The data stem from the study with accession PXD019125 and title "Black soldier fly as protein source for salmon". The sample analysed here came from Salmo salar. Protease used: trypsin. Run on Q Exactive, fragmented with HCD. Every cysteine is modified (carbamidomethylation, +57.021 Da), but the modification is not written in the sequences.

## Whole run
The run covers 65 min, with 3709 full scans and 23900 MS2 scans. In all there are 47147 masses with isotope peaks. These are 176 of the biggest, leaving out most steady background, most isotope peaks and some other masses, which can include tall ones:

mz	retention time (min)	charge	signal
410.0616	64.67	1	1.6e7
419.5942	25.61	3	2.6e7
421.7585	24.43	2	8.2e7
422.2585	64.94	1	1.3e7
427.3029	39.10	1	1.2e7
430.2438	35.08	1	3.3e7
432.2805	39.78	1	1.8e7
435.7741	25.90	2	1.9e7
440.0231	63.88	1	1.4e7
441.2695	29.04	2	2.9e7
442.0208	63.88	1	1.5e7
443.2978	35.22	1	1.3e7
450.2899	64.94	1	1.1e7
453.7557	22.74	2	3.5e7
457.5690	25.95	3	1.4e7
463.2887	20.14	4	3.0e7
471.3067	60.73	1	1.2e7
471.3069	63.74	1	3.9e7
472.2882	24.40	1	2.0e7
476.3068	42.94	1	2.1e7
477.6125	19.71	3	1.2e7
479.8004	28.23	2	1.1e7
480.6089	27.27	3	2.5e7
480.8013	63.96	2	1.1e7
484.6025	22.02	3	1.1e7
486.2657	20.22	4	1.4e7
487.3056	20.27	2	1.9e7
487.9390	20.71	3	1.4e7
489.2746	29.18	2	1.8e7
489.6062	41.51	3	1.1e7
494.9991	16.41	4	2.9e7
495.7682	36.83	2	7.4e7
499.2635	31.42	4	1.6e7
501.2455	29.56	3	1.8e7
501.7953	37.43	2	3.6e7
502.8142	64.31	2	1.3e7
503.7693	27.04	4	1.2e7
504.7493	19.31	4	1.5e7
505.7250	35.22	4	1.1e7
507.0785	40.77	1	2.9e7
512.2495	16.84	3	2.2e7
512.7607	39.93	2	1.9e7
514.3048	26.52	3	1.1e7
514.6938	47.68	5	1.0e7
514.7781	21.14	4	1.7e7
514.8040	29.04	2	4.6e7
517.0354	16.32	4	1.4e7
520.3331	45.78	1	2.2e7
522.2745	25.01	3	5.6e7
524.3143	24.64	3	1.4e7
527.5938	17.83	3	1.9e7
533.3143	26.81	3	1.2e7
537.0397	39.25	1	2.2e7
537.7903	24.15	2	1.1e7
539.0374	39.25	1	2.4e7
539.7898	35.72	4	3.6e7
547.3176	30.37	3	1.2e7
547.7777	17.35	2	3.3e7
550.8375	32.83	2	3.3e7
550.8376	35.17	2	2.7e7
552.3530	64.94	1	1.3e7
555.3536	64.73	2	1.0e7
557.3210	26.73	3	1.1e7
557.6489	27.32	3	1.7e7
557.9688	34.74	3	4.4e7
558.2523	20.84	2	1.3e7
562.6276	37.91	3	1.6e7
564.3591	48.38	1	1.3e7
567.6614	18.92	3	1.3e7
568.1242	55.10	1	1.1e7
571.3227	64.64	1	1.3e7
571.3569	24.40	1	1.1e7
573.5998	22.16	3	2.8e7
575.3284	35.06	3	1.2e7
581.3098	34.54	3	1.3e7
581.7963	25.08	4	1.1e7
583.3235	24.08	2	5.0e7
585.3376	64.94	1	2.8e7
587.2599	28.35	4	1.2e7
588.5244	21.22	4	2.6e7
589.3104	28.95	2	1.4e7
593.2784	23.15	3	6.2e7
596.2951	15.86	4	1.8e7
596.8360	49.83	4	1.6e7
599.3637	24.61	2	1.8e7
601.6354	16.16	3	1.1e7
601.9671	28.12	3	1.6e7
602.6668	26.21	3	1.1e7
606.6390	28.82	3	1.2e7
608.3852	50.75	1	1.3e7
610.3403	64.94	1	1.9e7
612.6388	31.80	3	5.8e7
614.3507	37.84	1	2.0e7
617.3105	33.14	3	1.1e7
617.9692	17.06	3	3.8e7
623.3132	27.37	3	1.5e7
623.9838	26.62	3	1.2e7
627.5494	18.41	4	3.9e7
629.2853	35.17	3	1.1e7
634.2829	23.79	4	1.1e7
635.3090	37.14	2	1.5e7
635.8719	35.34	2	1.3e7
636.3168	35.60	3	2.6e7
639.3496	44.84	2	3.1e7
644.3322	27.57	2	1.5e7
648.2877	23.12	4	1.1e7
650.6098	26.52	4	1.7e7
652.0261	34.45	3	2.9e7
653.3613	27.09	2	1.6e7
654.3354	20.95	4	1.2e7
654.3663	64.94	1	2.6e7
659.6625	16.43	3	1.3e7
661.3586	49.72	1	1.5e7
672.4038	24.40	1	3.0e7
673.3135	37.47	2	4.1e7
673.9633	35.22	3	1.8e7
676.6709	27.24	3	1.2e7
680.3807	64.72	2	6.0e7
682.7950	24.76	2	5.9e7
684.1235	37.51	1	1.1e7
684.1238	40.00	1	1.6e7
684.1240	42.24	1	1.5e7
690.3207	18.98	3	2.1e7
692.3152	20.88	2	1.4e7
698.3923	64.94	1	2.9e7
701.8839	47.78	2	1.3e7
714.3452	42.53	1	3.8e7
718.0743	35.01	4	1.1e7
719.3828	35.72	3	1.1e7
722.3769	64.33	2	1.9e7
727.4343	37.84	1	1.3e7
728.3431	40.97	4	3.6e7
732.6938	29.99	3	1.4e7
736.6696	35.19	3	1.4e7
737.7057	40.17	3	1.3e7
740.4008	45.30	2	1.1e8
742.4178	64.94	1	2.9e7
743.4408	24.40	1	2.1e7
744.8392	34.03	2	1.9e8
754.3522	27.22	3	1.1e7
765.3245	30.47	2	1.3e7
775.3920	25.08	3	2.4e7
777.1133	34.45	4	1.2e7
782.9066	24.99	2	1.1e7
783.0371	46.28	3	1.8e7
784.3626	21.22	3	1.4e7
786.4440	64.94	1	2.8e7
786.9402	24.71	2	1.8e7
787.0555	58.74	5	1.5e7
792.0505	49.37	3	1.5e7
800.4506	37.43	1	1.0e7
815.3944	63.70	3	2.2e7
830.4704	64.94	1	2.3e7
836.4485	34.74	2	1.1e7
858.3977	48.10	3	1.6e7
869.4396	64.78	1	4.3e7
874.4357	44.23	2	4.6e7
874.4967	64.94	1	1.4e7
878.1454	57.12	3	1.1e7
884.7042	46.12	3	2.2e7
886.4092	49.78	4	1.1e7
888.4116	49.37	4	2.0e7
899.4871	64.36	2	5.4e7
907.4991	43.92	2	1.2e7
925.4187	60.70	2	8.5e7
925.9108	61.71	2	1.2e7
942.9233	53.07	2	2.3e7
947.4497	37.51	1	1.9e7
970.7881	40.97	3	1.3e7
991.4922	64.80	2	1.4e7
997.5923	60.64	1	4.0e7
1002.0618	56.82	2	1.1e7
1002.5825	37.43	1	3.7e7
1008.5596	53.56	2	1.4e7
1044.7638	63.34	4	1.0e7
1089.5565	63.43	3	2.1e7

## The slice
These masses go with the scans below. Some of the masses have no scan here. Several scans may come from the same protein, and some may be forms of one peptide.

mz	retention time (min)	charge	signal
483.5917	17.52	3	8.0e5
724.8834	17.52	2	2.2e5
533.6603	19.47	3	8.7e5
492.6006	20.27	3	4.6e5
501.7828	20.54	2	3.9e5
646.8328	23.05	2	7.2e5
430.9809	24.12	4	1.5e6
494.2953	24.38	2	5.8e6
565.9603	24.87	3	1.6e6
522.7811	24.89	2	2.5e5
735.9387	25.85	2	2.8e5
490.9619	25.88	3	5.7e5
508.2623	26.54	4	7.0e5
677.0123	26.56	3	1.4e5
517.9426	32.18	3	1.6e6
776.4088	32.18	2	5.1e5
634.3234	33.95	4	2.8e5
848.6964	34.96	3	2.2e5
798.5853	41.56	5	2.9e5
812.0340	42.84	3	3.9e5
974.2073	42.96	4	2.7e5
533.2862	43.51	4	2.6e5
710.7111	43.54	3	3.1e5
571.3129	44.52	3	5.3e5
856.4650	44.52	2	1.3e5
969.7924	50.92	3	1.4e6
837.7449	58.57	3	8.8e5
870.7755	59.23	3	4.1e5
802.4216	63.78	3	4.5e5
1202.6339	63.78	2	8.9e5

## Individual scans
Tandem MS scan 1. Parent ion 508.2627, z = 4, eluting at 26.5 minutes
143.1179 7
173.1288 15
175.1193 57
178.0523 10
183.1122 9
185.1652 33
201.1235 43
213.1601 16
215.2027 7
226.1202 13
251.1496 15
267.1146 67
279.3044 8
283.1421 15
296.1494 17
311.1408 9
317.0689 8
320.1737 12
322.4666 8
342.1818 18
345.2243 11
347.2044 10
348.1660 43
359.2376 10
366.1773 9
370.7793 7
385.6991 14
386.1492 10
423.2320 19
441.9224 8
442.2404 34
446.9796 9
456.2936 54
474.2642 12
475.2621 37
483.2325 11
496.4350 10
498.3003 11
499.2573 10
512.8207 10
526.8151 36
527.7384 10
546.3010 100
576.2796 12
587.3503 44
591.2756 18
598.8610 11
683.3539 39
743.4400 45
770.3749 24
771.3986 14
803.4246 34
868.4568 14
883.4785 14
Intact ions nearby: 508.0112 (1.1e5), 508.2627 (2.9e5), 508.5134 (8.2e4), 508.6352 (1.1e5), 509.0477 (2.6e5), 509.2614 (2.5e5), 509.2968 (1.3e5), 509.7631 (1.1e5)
Ranked matches:
  EVHLDKNYFLSHAQTAR with an M+1 precursor - very high
Source protein: calpain-2 (LOC106589959, A0A1S3Q7N2)
Peak identities:
175.1193: y1
201.1235: a2
342.1818: y6(2+)
347.2044: y3
348.1660: b3-18
366.1773: b3
385.6991: y7(2+)
442.2404: y8(2+)
475.2621: y4
546.3010: y5
576.2796: b5-18
683.3539: y6
883.4785: y8

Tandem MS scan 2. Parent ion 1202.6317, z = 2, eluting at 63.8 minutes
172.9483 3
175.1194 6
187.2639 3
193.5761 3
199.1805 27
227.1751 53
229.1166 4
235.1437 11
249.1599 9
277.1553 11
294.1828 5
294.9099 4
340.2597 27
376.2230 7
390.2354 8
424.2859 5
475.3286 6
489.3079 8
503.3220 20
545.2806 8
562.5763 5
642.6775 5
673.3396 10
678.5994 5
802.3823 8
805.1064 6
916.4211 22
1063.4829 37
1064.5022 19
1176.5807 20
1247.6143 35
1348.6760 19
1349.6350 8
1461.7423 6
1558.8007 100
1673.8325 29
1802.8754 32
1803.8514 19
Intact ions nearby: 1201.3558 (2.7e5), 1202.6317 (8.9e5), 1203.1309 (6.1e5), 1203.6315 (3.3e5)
Ranked matches:
  IILYVEDPLTALFNEQNQQR - very high
Source protein: Tissue factor (f3a, A0A1S3NBI6)
Peak identities:
175.1194: y1
199.1805: a2
227.1751: b2
229.1166: internal VE
249.1599: internal LY-28
277.1553: internal LY
340.2597: b3
376.2230: internal LYV
475.3286: a4
489.3079: internal ILYV
503.3220: b4
545.2806: y4
673.3396: y5
802.3823: y6
916.4211: y7
1063.4829: y8
1176.5807: y9
1247.6143: y10
1348.6760: y11
1461.7423: y12
1558.8007: y13
1673.8325: y14
1802.8754: y15

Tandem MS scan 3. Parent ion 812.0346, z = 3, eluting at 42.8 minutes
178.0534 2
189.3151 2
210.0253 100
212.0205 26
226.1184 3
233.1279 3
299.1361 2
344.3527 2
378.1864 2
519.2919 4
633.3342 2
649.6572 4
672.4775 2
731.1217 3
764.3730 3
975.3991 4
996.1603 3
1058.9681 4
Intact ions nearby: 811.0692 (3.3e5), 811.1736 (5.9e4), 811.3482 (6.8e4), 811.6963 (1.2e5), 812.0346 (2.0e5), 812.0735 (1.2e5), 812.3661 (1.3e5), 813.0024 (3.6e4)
Ranked matches:
  GSTAGGCRNNPYTFWMNPQFK with an M+1 precursor - high
Source protein: calpain-2 (LOC106589959, A0A1S3Q7N2)
Peak identities:
299.1361: b4-18
519.2919: y4
633.3342: y5
764.3730: y6
975.3991: b10
1058.9681: y17(2+)

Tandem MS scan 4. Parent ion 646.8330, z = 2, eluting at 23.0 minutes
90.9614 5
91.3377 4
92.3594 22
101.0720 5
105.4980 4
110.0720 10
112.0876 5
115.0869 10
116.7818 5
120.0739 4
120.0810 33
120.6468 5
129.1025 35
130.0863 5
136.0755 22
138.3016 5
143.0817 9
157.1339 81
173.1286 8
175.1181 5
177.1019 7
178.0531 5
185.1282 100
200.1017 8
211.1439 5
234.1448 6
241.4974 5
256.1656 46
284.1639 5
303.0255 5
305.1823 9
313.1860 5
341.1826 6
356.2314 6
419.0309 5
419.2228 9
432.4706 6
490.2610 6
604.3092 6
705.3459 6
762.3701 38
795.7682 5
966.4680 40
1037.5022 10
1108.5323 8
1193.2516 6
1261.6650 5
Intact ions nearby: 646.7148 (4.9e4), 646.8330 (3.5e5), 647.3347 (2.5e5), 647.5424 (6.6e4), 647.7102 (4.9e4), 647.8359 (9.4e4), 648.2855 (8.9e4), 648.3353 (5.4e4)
Ranked matches:
  ALAAGFGTNANASK - very high
Source protein: calpain-2 (LOC106589959, A0A1S3Q7N2)
Peak identities:
115.0869: internal AA-28
120.0810: imm(F)
129.1025: y1-18
130.0863: y1-17
143.0817: internal AA
157.1339: a2
185.1282: b2
200.1017: internal AAG
234.1448: y2
256.1656: b3
305.1823: y3
313.1860: internal LAAG
419.2228: y4
490.2610: y5
604.3092: y6
705.3459: y7
762.3701: y8
966.4680: y10
1037.5022: y11
1108.5323: y12

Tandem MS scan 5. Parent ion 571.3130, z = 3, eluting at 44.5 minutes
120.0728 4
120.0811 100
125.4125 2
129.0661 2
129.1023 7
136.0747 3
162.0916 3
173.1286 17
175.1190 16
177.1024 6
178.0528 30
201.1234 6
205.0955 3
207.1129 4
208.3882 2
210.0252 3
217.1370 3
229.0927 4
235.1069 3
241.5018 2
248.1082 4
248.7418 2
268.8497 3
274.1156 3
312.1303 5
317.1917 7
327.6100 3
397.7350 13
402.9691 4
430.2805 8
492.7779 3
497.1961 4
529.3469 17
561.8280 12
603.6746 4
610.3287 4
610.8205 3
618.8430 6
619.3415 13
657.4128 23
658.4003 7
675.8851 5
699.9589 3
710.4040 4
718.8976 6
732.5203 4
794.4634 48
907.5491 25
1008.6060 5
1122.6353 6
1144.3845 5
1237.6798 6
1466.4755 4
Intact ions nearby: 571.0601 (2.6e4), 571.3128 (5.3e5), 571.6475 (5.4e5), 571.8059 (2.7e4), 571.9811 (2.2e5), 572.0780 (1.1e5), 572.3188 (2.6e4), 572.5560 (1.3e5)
Ranked matches:
  AGFSLNNTLHQVLAAR - very high
Source protein: calpain-2 (LOC106589959, A0A1S3Q7N2)
Peak identities:
120.0811: imm(F)
129.0661: b2
173.1286: internal SL-28
175.1190: y1
177.1024: internal GF-28
201.1234: internal SL
205.0955: internal GF
207.1129: internal FS-28
229.0927: internal NN
235.1069: internal FS
317.1917: y3
397.7350: y7(2+)
430.2805: y4
529.3469: y5
561.8280: y10(2+)
610.3287: y11-17(2+)
618.8430: y11(2+)
657.4128: y6
718.8976: y13(2+)
794.4634: y7
907.5491: y8
1008.6060: y9
1122.6353: y10

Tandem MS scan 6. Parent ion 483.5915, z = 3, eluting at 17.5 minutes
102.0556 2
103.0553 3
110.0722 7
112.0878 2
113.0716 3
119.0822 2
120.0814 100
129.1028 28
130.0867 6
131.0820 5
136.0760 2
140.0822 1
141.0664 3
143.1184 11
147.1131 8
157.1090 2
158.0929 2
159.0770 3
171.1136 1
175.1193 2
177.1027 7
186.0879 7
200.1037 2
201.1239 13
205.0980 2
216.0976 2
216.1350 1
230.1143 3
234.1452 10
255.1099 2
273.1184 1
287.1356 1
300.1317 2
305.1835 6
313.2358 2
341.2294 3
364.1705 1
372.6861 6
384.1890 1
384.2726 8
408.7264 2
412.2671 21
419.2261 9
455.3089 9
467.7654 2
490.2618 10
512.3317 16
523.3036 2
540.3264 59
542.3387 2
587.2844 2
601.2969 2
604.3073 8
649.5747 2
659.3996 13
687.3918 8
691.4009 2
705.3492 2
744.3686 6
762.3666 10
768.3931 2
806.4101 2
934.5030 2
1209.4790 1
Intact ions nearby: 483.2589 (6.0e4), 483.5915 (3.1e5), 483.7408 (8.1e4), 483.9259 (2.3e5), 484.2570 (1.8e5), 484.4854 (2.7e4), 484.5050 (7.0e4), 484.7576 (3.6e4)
Relative to scan 4, the neutral mass is about 156.10 Da heavier. Recurring here: that scan's y2, y3, y4, y5, y6, y7 and y8. Shifted by that mass: scan 4's b2 to 341.2294 (b3 here), b3 to 412.2671 (b4 here).
Ranked matches:
  RALAAGFGTNANASK - very high
Source protein: calpain-2 (LOC106589959, A0A1S3Q7N2)
Peak identities:
112.0878: imm(R-17)
120.0814: imm(F)
129.1028: y1-18
130.0867: y1-17
131.0820: internal GT-28
141.0664: internal GT-18
147.1131: y1
158.0929: internal NA-28
159.0770: internal GT
177.1027: internal GF-28
186.0879: internal NA
200.1037: internal AAG
205.0980: internal GF
216.0976: internal TN
216.1350: y2-18
234.1452: y2
255.1099: internal GTN-18
273.1184: internal GTN
287.1356: internal TNA
300.1317: internal NAN
305.1835: y3
313.2358: a3
341.2294: b3
372.6861: y8-18(2+)
384.2726: a4
412.2671: b4
419.2261: y4
490.2618: y5
512.3317: a6
523.3036: b6-17
540.3264: b6
587.2844: y6-17
604.3073: y6
659.3996: a7
687.3918: b7
705.3492: y7
744.3686: y8-18
762.3666: y8

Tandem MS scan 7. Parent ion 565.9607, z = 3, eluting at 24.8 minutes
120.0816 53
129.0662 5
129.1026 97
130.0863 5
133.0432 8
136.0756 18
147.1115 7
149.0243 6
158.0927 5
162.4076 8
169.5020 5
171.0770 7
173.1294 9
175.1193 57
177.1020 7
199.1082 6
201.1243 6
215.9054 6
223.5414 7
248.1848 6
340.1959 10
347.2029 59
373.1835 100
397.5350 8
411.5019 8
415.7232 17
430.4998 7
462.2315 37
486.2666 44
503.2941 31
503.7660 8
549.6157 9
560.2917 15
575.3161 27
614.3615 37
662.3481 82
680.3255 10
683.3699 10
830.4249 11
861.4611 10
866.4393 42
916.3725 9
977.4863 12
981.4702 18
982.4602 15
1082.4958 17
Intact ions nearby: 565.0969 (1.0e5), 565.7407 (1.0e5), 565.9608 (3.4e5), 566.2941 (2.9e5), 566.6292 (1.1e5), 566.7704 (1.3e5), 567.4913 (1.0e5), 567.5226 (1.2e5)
Ranked matches:
  RTDIKTDGFSLDTAR - very high
Source protein: calpain-2 (LOC106589959, A0A1S3Q7N2)
Peak identities:
120.0816: imm(F)
158.0927: y1-17
173.1294: internal SL-28
175.1193: y1
201.1243: internal SL
347.2029: y3
373.1835: b3
415.7232: b7(2+)
462.2315: y4
486.2666: b4
575.3161: y5
614.3615: b5
662.3481: y6
866.4393: y8
981.4702: y9

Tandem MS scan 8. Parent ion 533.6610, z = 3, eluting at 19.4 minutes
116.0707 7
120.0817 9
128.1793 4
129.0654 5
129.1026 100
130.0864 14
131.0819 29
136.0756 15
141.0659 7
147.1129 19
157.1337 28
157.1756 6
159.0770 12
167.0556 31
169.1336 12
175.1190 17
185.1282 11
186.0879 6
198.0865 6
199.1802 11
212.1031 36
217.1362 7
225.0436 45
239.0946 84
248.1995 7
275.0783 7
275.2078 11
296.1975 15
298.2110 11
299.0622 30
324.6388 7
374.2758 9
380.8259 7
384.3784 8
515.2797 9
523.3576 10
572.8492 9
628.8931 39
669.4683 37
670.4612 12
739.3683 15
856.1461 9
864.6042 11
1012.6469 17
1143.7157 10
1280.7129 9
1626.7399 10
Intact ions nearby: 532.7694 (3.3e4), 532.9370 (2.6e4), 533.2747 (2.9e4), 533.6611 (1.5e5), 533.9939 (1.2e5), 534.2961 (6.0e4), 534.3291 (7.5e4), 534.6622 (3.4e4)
Ranked matches:
  ASAILMSQKPVVVKK - very high
Source protein: Large ribosomal subunit protein eL28 (rpl28, A0ABM3F5H5)
Peak identities:
129.1026: y1-18
130.0864: y1-17
131.0819: a2
141.0659: b2-18
147.1129: y1
159.0770: b2
212.1031: b3-18
275.2078: y2
296.1975: internal PVV
298.2110: internal AIL
374.2758: y3
523.3576: internal PVVVK
628.8931: y11(2+)
669.4683: y6
1012.6469: y9

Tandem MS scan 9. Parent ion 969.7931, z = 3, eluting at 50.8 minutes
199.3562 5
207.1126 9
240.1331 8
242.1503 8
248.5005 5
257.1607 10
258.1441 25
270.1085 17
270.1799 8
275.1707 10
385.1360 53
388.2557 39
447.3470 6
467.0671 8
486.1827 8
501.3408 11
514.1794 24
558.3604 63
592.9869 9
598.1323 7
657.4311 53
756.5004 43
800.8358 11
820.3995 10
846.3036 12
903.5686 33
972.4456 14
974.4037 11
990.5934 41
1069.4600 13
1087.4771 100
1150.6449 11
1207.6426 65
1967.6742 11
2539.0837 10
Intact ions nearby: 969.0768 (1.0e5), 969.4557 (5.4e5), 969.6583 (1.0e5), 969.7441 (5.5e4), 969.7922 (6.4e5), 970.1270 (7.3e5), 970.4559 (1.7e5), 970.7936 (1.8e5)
Ranked matches:
  IKLEEEDDDPGDDEVGCSFVVGLIQK with an M+1 precursor - very high
Source protein: calpain-2 (LOC106589959, A0A1S3Q7N2)
Peak identities:
242.1503: internal IQ
257.1607: y2-18
258.1441: y2-17
270.1085: internal DPG
270.1799: internal VGL
275.1707: y2
385.1360: internal DDPG
388.2557: y3
501.3408: y4
514.1794: internal PGDDE
558.3604: y5
657.4311: y6
756.5004: y7
800.8358: b14(2+)
903.5686: y8
972.4456: b8
990.5934: y9
1069.4600: b9-18
1087.4771: b9
1150.6449: y10
1207.6426: y11

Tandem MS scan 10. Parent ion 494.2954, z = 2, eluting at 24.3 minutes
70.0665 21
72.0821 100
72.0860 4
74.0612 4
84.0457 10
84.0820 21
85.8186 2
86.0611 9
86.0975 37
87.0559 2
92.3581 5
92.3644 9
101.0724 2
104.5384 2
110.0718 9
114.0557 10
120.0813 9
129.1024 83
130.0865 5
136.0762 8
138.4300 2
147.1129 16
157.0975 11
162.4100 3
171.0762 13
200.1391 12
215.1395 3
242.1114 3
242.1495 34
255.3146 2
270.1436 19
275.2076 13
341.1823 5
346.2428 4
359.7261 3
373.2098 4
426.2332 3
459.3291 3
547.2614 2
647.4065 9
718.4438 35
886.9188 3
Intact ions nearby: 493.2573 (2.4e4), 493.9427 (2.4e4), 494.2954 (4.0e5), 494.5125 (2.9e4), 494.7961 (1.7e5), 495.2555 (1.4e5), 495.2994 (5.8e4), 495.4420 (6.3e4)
Ranked matches:
  (ac)-AGVASTLAKK - very high
Source protein: calpain-2 (LOC106589959, A0A1S3Q7N2)
Peak identities:
72.0821: imm(V)
74.0612: imm(T)
84.0820: imm(K-17)
86.0611: a1
86.0975: imm(L/I)
114.0557: b1
129.1024: y1-18
130.0865: y1-17
147.1129: y1
157.0975: internal GV
171.0762: b2
200.1391: internal AK
215.1395: internal TL
242.1495: a3
270.1436: b3
275.2076: y2
341.1823: b4
346.2428: y3
359.7261: y7(2+)
373.2098: internal ASTL
459.3291: y4
647.4065: y6
718.4438: y7

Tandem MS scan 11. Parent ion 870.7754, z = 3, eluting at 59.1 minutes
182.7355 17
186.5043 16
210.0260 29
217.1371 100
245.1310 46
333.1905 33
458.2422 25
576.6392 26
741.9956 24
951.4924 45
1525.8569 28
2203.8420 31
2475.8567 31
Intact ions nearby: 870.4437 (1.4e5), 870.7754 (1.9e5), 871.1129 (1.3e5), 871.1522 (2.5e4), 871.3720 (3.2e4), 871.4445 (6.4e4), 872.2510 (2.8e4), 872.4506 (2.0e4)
Ranked matches:
  IMVNLMDDSGNGKLGLGEFATLWK with an M+1 precursor - low
Source protein: calpain-2 (LOC106589959, A0A1S3Q7N2), if the peptide is right
Peak identities:
217.1371: a2
245.1310: b2
333.1905: y2
458.2422: b4
951.4924: y8

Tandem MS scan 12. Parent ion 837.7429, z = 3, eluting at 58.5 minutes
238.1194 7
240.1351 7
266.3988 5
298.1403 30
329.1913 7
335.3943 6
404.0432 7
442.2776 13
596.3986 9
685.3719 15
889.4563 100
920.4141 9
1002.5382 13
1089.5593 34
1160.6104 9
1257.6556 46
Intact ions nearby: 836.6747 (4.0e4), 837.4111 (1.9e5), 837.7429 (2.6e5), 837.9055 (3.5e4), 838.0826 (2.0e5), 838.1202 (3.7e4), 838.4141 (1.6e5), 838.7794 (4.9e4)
Ranked matches:
  GSLFTDSTFPAEPASLGFNELGPR with an M+1 precursor - high
Source protein: calpain-2 (LOC106589959, A0A1S3Q7N2)
Peak identities:
240.1351: b3-18
298.1403: internal PAE
329.1913: y3
442.2776: y4
685.3719: y6
889.4563: y8
1002.5382: y9
1089.5593: y10
1160.6104: y11
1257.6556: y12

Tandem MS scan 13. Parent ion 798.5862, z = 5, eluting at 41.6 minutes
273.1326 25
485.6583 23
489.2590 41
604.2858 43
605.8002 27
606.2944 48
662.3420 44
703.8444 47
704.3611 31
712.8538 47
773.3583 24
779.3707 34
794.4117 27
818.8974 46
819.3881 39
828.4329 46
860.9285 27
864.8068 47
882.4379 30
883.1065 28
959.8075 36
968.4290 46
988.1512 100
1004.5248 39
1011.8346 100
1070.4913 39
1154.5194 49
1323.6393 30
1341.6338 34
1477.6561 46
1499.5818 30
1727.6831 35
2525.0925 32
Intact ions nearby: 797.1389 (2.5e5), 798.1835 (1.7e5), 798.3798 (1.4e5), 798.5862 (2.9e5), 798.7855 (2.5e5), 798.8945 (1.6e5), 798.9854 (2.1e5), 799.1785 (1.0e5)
Ranked matches:
  HYHRLELCTLTPDTLTTDDVKHWSVSNYDGAWR with an M+2 precursor - high
Source protein: calpain-2 (LOC106589959, A0A1S3Q7N2)
Peak identities:
273.1326: a2
489.2590: y4
604.2858: y5
605.8002: b9(2+)
662.3420: b10(2+)
703.8444: b11-18(2+)
712.8538: b11(2+)
818.8974: b13(2+)
819.3881: b6-17
883.1065: b22(3+)
968.4290: y8
1154.5194: y10
1323.6393: b10
1477.6561: y12

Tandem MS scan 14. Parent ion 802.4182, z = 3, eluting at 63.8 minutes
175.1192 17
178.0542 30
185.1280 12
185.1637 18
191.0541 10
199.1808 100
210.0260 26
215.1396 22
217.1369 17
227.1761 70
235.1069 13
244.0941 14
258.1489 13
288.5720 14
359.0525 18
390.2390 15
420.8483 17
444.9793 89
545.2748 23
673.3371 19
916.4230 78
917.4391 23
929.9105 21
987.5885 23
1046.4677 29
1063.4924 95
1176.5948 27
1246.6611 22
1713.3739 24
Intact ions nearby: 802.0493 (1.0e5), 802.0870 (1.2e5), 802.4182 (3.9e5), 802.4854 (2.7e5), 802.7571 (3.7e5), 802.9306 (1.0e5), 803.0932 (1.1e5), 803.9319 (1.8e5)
Ranked matches:
  IILYVEDPLTALFNEQNQQR with an M+1 precursor - high
Source protein: Tissue factor (f3a, A0A1S3NBI6)
Peak identities:
175.1192: y1
185.1280: internal AL
199.1808: a2
215.1396: internal LT
227.1761: b2
244.0941: internal NE
390.2390: internal ILY
545.2748: y4
673.3371: y5
916.4230: y7
1046.4677: y8-17
1063.4924: y8

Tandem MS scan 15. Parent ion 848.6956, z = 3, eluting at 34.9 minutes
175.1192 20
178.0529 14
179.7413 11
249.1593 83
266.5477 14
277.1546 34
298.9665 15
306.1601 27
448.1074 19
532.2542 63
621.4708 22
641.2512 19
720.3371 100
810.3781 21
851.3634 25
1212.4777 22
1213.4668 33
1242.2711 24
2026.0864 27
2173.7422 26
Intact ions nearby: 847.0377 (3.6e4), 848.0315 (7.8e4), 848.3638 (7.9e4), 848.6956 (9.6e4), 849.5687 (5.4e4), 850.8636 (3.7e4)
Ranked matches:
  YLSIYKSNDMDGSGCMSTPEMR with an M+2 precursor - high
Source protein: calpain-2 (LOC106589959, A0A1S3Q7N2)
Peak identities:
175.1192: y1
249.1593: a2
277.1546: b2
306.1601: y2
532.2542: y4
720.3371: y6
851.3634: y7
1212.4777: y11

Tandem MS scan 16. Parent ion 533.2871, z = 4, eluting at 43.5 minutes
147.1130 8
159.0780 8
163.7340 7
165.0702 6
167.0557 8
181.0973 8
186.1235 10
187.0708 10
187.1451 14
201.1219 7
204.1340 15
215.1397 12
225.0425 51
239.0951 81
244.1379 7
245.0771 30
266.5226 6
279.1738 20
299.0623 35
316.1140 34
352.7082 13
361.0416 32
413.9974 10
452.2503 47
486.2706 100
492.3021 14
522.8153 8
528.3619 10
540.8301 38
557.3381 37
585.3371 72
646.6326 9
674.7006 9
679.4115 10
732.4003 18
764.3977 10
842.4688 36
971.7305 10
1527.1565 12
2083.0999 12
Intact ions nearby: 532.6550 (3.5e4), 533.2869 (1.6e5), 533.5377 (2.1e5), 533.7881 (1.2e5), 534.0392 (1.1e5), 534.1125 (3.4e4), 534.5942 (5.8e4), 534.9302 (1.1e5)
Ranked matches:
  TIRDVFADELQYKVTFGK - very high
Source protein: Tissue factor (f3a, A0A1S3NBI6)
Peak identities:
147.1130: y1
186.1235: b3(2+)
187.1451: a2
204.1340: y2
215.1397: b2
316.1140: internal ADE
452.2503: y4
486.2706: b4
557.3381: a5
585.3371: b5
679.4115: y6
732.4003: b6
764.3977: y13-18(2+)
842.4688: y7

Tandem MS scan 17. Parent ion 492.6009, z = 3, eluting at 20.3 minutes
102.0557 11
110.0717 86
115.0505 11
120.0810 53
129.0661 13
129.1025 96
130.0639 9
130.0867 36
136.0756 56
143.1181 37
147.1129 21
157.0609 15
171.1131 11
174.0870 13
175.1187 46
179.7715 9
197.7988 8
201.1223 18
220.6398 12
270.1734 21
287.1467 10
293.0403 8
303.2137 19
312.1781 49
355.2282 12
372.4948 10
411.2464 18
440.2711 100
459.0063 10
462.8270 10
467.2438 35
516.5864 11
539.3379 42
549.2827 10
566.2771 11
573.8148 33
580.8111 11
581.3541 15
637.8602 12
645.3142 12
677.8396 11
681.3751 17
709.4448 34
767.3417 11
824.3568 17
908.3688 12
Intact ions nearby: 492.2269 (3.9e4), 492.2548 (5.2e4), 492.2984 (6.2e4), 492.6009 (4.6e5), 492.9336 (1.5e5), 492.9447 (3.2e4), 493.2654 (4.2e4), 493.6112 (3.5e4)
Ranked matches:
  NSFRFN(deam)GLVHRK - high
Source protein: Large ribosomal subunit protein eL28 (rpl28, A0ABM3F5H5)
Peak identities:
110.0717: imm(H)
120.0810: imm(F)
129.1025: y1-18
130.0867: y1-17
143.1181: internal GL-28
147.1129: y1
171.1131: internal GL
174.0870: a2
220.6398: y3(2+)
270.1734: y4(2+)
303.2137: y2
355.2282: y6(2+)
440.2711: y3
539.3379: y4
637.8602: y10(2+)
681.3751: y11(2+)
709.4448: y6
767.3417: b6
824.3568: b7

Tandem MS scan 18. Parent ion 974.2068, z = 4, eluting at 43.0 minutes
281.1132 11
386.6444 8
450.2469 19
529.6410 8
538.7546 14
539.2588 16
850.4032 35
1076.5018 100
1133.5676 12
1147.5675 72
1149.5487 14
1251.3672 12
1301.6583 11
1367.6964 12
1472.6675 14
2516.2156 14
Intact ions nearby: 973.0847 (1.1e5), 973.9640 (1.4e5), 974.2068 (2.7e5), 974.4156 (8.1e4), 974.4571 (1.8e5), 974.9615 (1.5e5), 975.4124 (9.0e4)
Ranked matches:
  VFSEKQAETLPCDDPVKAELEDDTVPEGEVDAGFR with an M+1 precursor - low
Source protein: calpain-2 (LOC106589959, A0A1S3Q7N2), if the peptide is right
Peak identities:
450.2469: y4
538.7546: y10(2+)
539.2588: y10(2+)+i
850.4032: y8
1076.5018: y10

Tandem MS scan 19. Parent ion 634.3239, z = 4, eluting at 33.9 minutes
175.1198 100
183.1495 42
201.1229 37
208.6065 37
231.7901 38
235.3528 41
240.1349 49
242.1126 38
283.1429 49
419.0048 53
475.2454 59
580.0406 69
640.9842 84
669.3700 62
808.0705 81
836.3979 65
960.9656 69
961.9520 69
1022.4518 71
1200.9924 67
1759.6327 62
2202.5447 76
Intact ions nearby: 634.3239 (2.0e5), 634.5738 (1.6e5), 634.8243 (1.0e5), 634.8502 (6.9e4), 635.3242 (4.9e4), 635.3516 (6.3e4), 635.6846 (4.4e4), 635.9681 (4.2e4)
Ranked matches: not identified

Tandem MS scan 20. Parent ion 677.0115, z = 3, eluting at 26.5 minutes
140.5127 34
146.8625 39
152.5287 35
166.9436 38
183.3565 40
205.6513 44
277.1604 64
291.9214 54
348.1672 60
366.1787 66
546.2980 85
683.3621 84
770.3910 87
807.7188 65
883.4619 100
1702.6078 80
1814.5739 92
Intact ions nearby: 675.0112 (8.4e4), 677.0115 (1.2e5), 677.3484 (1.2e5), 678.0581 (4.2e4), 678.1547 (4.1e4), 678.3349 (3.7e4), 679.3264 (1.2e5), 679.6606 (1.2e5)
Ranked matches:
  EVHLDKNYFLSHAQTAR - high
Source protein: calpain-2 (LOC106589959, A0A1S3Q7N2)
Peak identities:
348.1672: b3-18
366.1787: b3
546.2980: y5
683.3621: y6
770.3910: y7
883.4619: y8

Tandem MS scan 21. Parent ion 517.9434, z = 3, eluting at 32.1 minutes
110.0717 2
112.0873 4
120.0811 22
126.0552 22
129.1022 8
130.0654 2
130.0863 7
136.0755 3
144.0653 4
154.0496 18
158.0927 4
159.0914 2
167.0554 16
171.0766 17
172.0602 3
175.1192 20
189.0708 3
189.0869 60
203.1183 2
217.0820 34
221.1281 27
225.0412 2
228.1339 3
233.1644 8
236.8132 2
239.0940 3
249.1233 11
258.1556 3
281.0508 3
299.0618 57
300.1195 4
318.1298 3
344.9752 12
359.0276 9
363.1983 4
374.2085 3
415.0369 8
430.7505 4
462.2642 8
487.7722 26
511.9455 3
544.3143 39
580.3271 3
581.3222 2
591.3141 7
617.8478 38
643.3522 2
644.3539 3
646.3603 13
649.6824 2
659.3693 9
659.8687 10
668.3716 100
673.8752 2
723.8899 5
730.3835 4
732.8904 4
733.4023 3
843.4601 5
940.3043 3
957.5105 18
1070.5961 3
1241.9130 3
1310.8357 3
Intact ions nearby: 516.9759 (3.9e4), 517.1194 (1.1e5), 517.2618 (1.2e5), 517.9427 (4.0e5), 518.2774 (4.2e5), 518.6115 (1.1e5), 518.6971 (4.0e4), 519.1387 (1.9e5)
Ranked matches:
  SETFINLREVSTR - very high
Source protein: calpain-2 (LOC106589959, A0A1S3Q7N2)
Peak identities:
112.0873: imm(R-17)
120.0811: imm(F)
158.0927: y1-17
175.1192: y1
189.0869: a2
217.0820: b2
221.1281: internal TF-28
228.1339: internal IN
249.1233: internal TF
258.1556: y2-18
300.1195: b3-18
318.1298: b3
363.1983: y3
374.2085: y6(2+)
430.7505: y7(2+)
462.2642: y4
487.7722: y8(2+)
544.3143: y9(2+)
591.3141: y5
617.8478: y10(2+)
659.3693: y11-18(2+)
659.8687: y11-18(2+)+i
668.3716: y11(2+)
723.8899: y12-18(2+)
730.3835: y6-17
732.8904: y12(2+)
843.4601: y7-17
957.5105: y8-17
1070.5961: y9-17

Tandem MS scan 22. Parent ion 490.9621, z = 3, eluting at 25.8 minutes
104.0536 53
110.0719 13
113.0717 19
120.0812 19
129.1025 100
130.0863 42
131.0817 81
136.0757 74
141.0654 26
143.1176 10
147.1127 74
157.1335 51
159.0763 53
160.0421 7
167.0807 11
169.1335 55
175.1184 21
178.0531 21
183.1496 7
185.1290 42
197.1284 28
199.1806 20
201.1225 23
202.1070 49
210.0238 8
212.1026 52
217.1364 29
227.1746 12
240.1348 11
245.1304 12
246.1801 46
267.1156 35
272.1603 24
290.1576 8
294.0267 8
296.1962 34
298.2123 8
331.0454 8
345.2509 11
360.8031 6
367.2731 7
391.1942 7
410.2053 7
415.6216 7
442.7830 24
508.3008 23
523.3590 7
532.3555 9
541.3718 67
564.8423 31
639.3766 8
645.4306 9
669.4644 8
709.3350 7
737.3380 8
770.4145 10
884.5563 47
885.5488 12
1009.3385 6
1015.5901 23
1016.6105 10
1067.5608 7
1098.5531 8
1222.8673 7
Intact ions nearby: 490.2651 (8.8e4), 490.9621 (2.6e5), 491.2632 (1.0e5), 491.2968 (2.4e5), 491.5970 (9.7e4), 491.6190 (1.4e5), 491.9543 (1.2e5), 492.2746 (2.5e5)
Against scan 8, this peptide measures about 128.10 Da lighter. Recurring here: that scan's b2 and y1. Shifted by that mass, divided by the ion's charge: that scan's y3 to 246.1801 (y2 here), y6 to 541.3718 (y5 here), y9 to 884.5563 (y8 here), y11(2+) to 564.8423 (y10(2+) here).
Ranked matches:
  ASAILMSQKPVVVK - very high
Source protein: Large ribosomal subunit protein eL28 (rpl28, A0ABM3F5H5)
Peak identities:
104.0536: imm(M)
129.1025: y1-18
130.0863: y1-17
131.0817: a2
141.0654: b2-18
147.1127: y1
157.1335: internal AI-28
159.0763: b2
169.1335: internal PV-28
185.1290: internal AI
197.1284: internal PV
199.1806: internal IL-28
212.1026: b3-18
217.1364: internal LM-28
227.1746: internal IL
245.1304: internal LM
246.1801: y2
272.1603: internal SAI
296.1962: internal PVV
298.2123: internal AIL
345.2509: y3
442.7830: y8(2+)
508.3008: y9(2+)
541.3718: y5
564.8423: y10(2+)
669.4644: y6
884.5563: y8
1015.5901: y9

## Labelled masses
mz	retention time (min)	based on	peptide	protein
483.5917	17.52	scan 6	RALAAGFGTNANASK	calpain-2 (A0A1S3Q7N2)
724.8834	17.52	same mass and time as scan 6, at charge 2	RALAAGFGTNANASK	calpain-2 (A0A1S3Q7N2)
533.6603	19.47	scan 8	ASAILMSQKPVVVKK	rpl28
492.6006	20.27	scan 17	NSFRFN(deam)GLVHRK	rpl28
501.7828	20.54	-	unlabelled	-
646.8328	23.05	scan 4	ALAAGFGTNANASK	calpain-2 (A0A1S3Q7N2)
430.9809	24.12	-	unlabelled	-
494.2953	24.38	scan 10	(ac)-AGVASTLAKK	calpain-2 (A0A1S3Q7N2)
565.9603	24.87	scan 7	RTDIKTDGFSLDTAR	calpain-2 (A0A1S3Q7N2)
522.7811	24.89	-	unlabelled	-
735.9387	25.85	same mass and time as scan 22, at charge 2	ASAILMSQKPVVVK	rpl28
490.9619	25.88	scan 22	ASAILMSQKPVVVK	rpl28
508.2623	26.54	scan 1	EVHLDKNYFLSHAQTAR with an M+1 precursor	calpain-2 (A0A1S3Q7N2)
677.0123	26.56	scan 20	EVHLDKNYFLSHAQTAR	calpain-2 (A0A1S3Q7N2)
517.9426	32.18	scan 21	SETFINLREVSTR	calpain-2 (A0A1S3Q7N2)
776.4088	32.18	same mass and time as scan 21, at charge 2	SETFINLREVSTR	calpain-2 (A0A1S3Q7N2)
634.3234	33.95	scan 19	unlabelled	-
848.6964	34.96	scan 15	YLSIYKSNDMDGSGCMSTPEMR with an M+2 precursor	calpain-2 (A0A1S3Q7N2)
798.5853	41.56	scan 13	HYHRLELCTLTPDTLTTDDVKHWSVSNYDGAWR with an M+2 precursor	calpain-2 (A0A1S3Q7N2)
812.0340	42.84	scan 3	GSTAGGCRNNPYTFWMNPQFK with an M+1 precursor	calpain-2 (A0A1S3Q7N2)
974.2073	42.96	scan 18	VFSEKQAETLPCDDPVKAELEDDTVPEGEVDAGFR with an M+1 precursor (uncertain)	calpain-2 (A0A1S3Q7N2), if the peptide is right
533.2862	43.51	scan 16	TIRDVFADELQYKVTFGK	f3a
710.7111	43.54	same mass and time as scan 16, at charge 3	TIRDVFADELQYKVTFGK	f3a
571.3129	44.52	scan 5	AGFSLNNTLHQVLAAR	calpain-2 (A0A1S3Q7N2)
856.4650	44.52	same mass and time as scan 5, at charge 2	AGFSLNNTLHQVLAAR	calpain-2 (A0A1S3Q7N2)
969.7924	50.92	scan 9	IKLEEEDDDPGDDEVGCSFVVGLIQK with an M+1 precursor	calpain-2 (A0A1S3Q7N2)
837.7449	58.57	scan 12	GSLFTDSTFPAEPASLGFNELGPR with an M+1 precursor	calpain-2 (A0A1S3Q7N2)
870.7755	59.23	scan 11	IMVNLMDDSGNGKLGLGEFATLWK with an M+1 precursor (uncertain)	calpain-2 (A0A1S3Q7N2), if the peptide is right
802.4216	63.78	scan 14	IILYVEDPLTALFNEQNQQR with an M+1 precursor	f3a
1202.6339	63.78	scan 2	IILYVEDPLTALFNEQNQQR	f3a

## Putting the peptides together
- Scans 1, 3, 4, 5, 6, 7, 9, 10, 12, 13, 15, 20 and 21: 12 peptides of calpain-2 (LOC106589959, A0A1S3Q7N2). These scans cover residues 2-26, 43-66, 333-365, 367-413, 444-473, 563-577, 606-627 and 633-648 of its 699 residues. Scans 11 and 18 may belong here too.
- Scans 2, 14 and 16: 2 peptides of Tissue factor (f3a, A0A1S3NBI6). These scans cover residues 148-185 of its 297 residues.
- Scans 8, 17 and 22: 3 peptides of Large ribosomal subunit protein eL28 (rpl28, A0ABM3F5H5). These scans cover residues 42-53 and 120-134 of its 143 residues.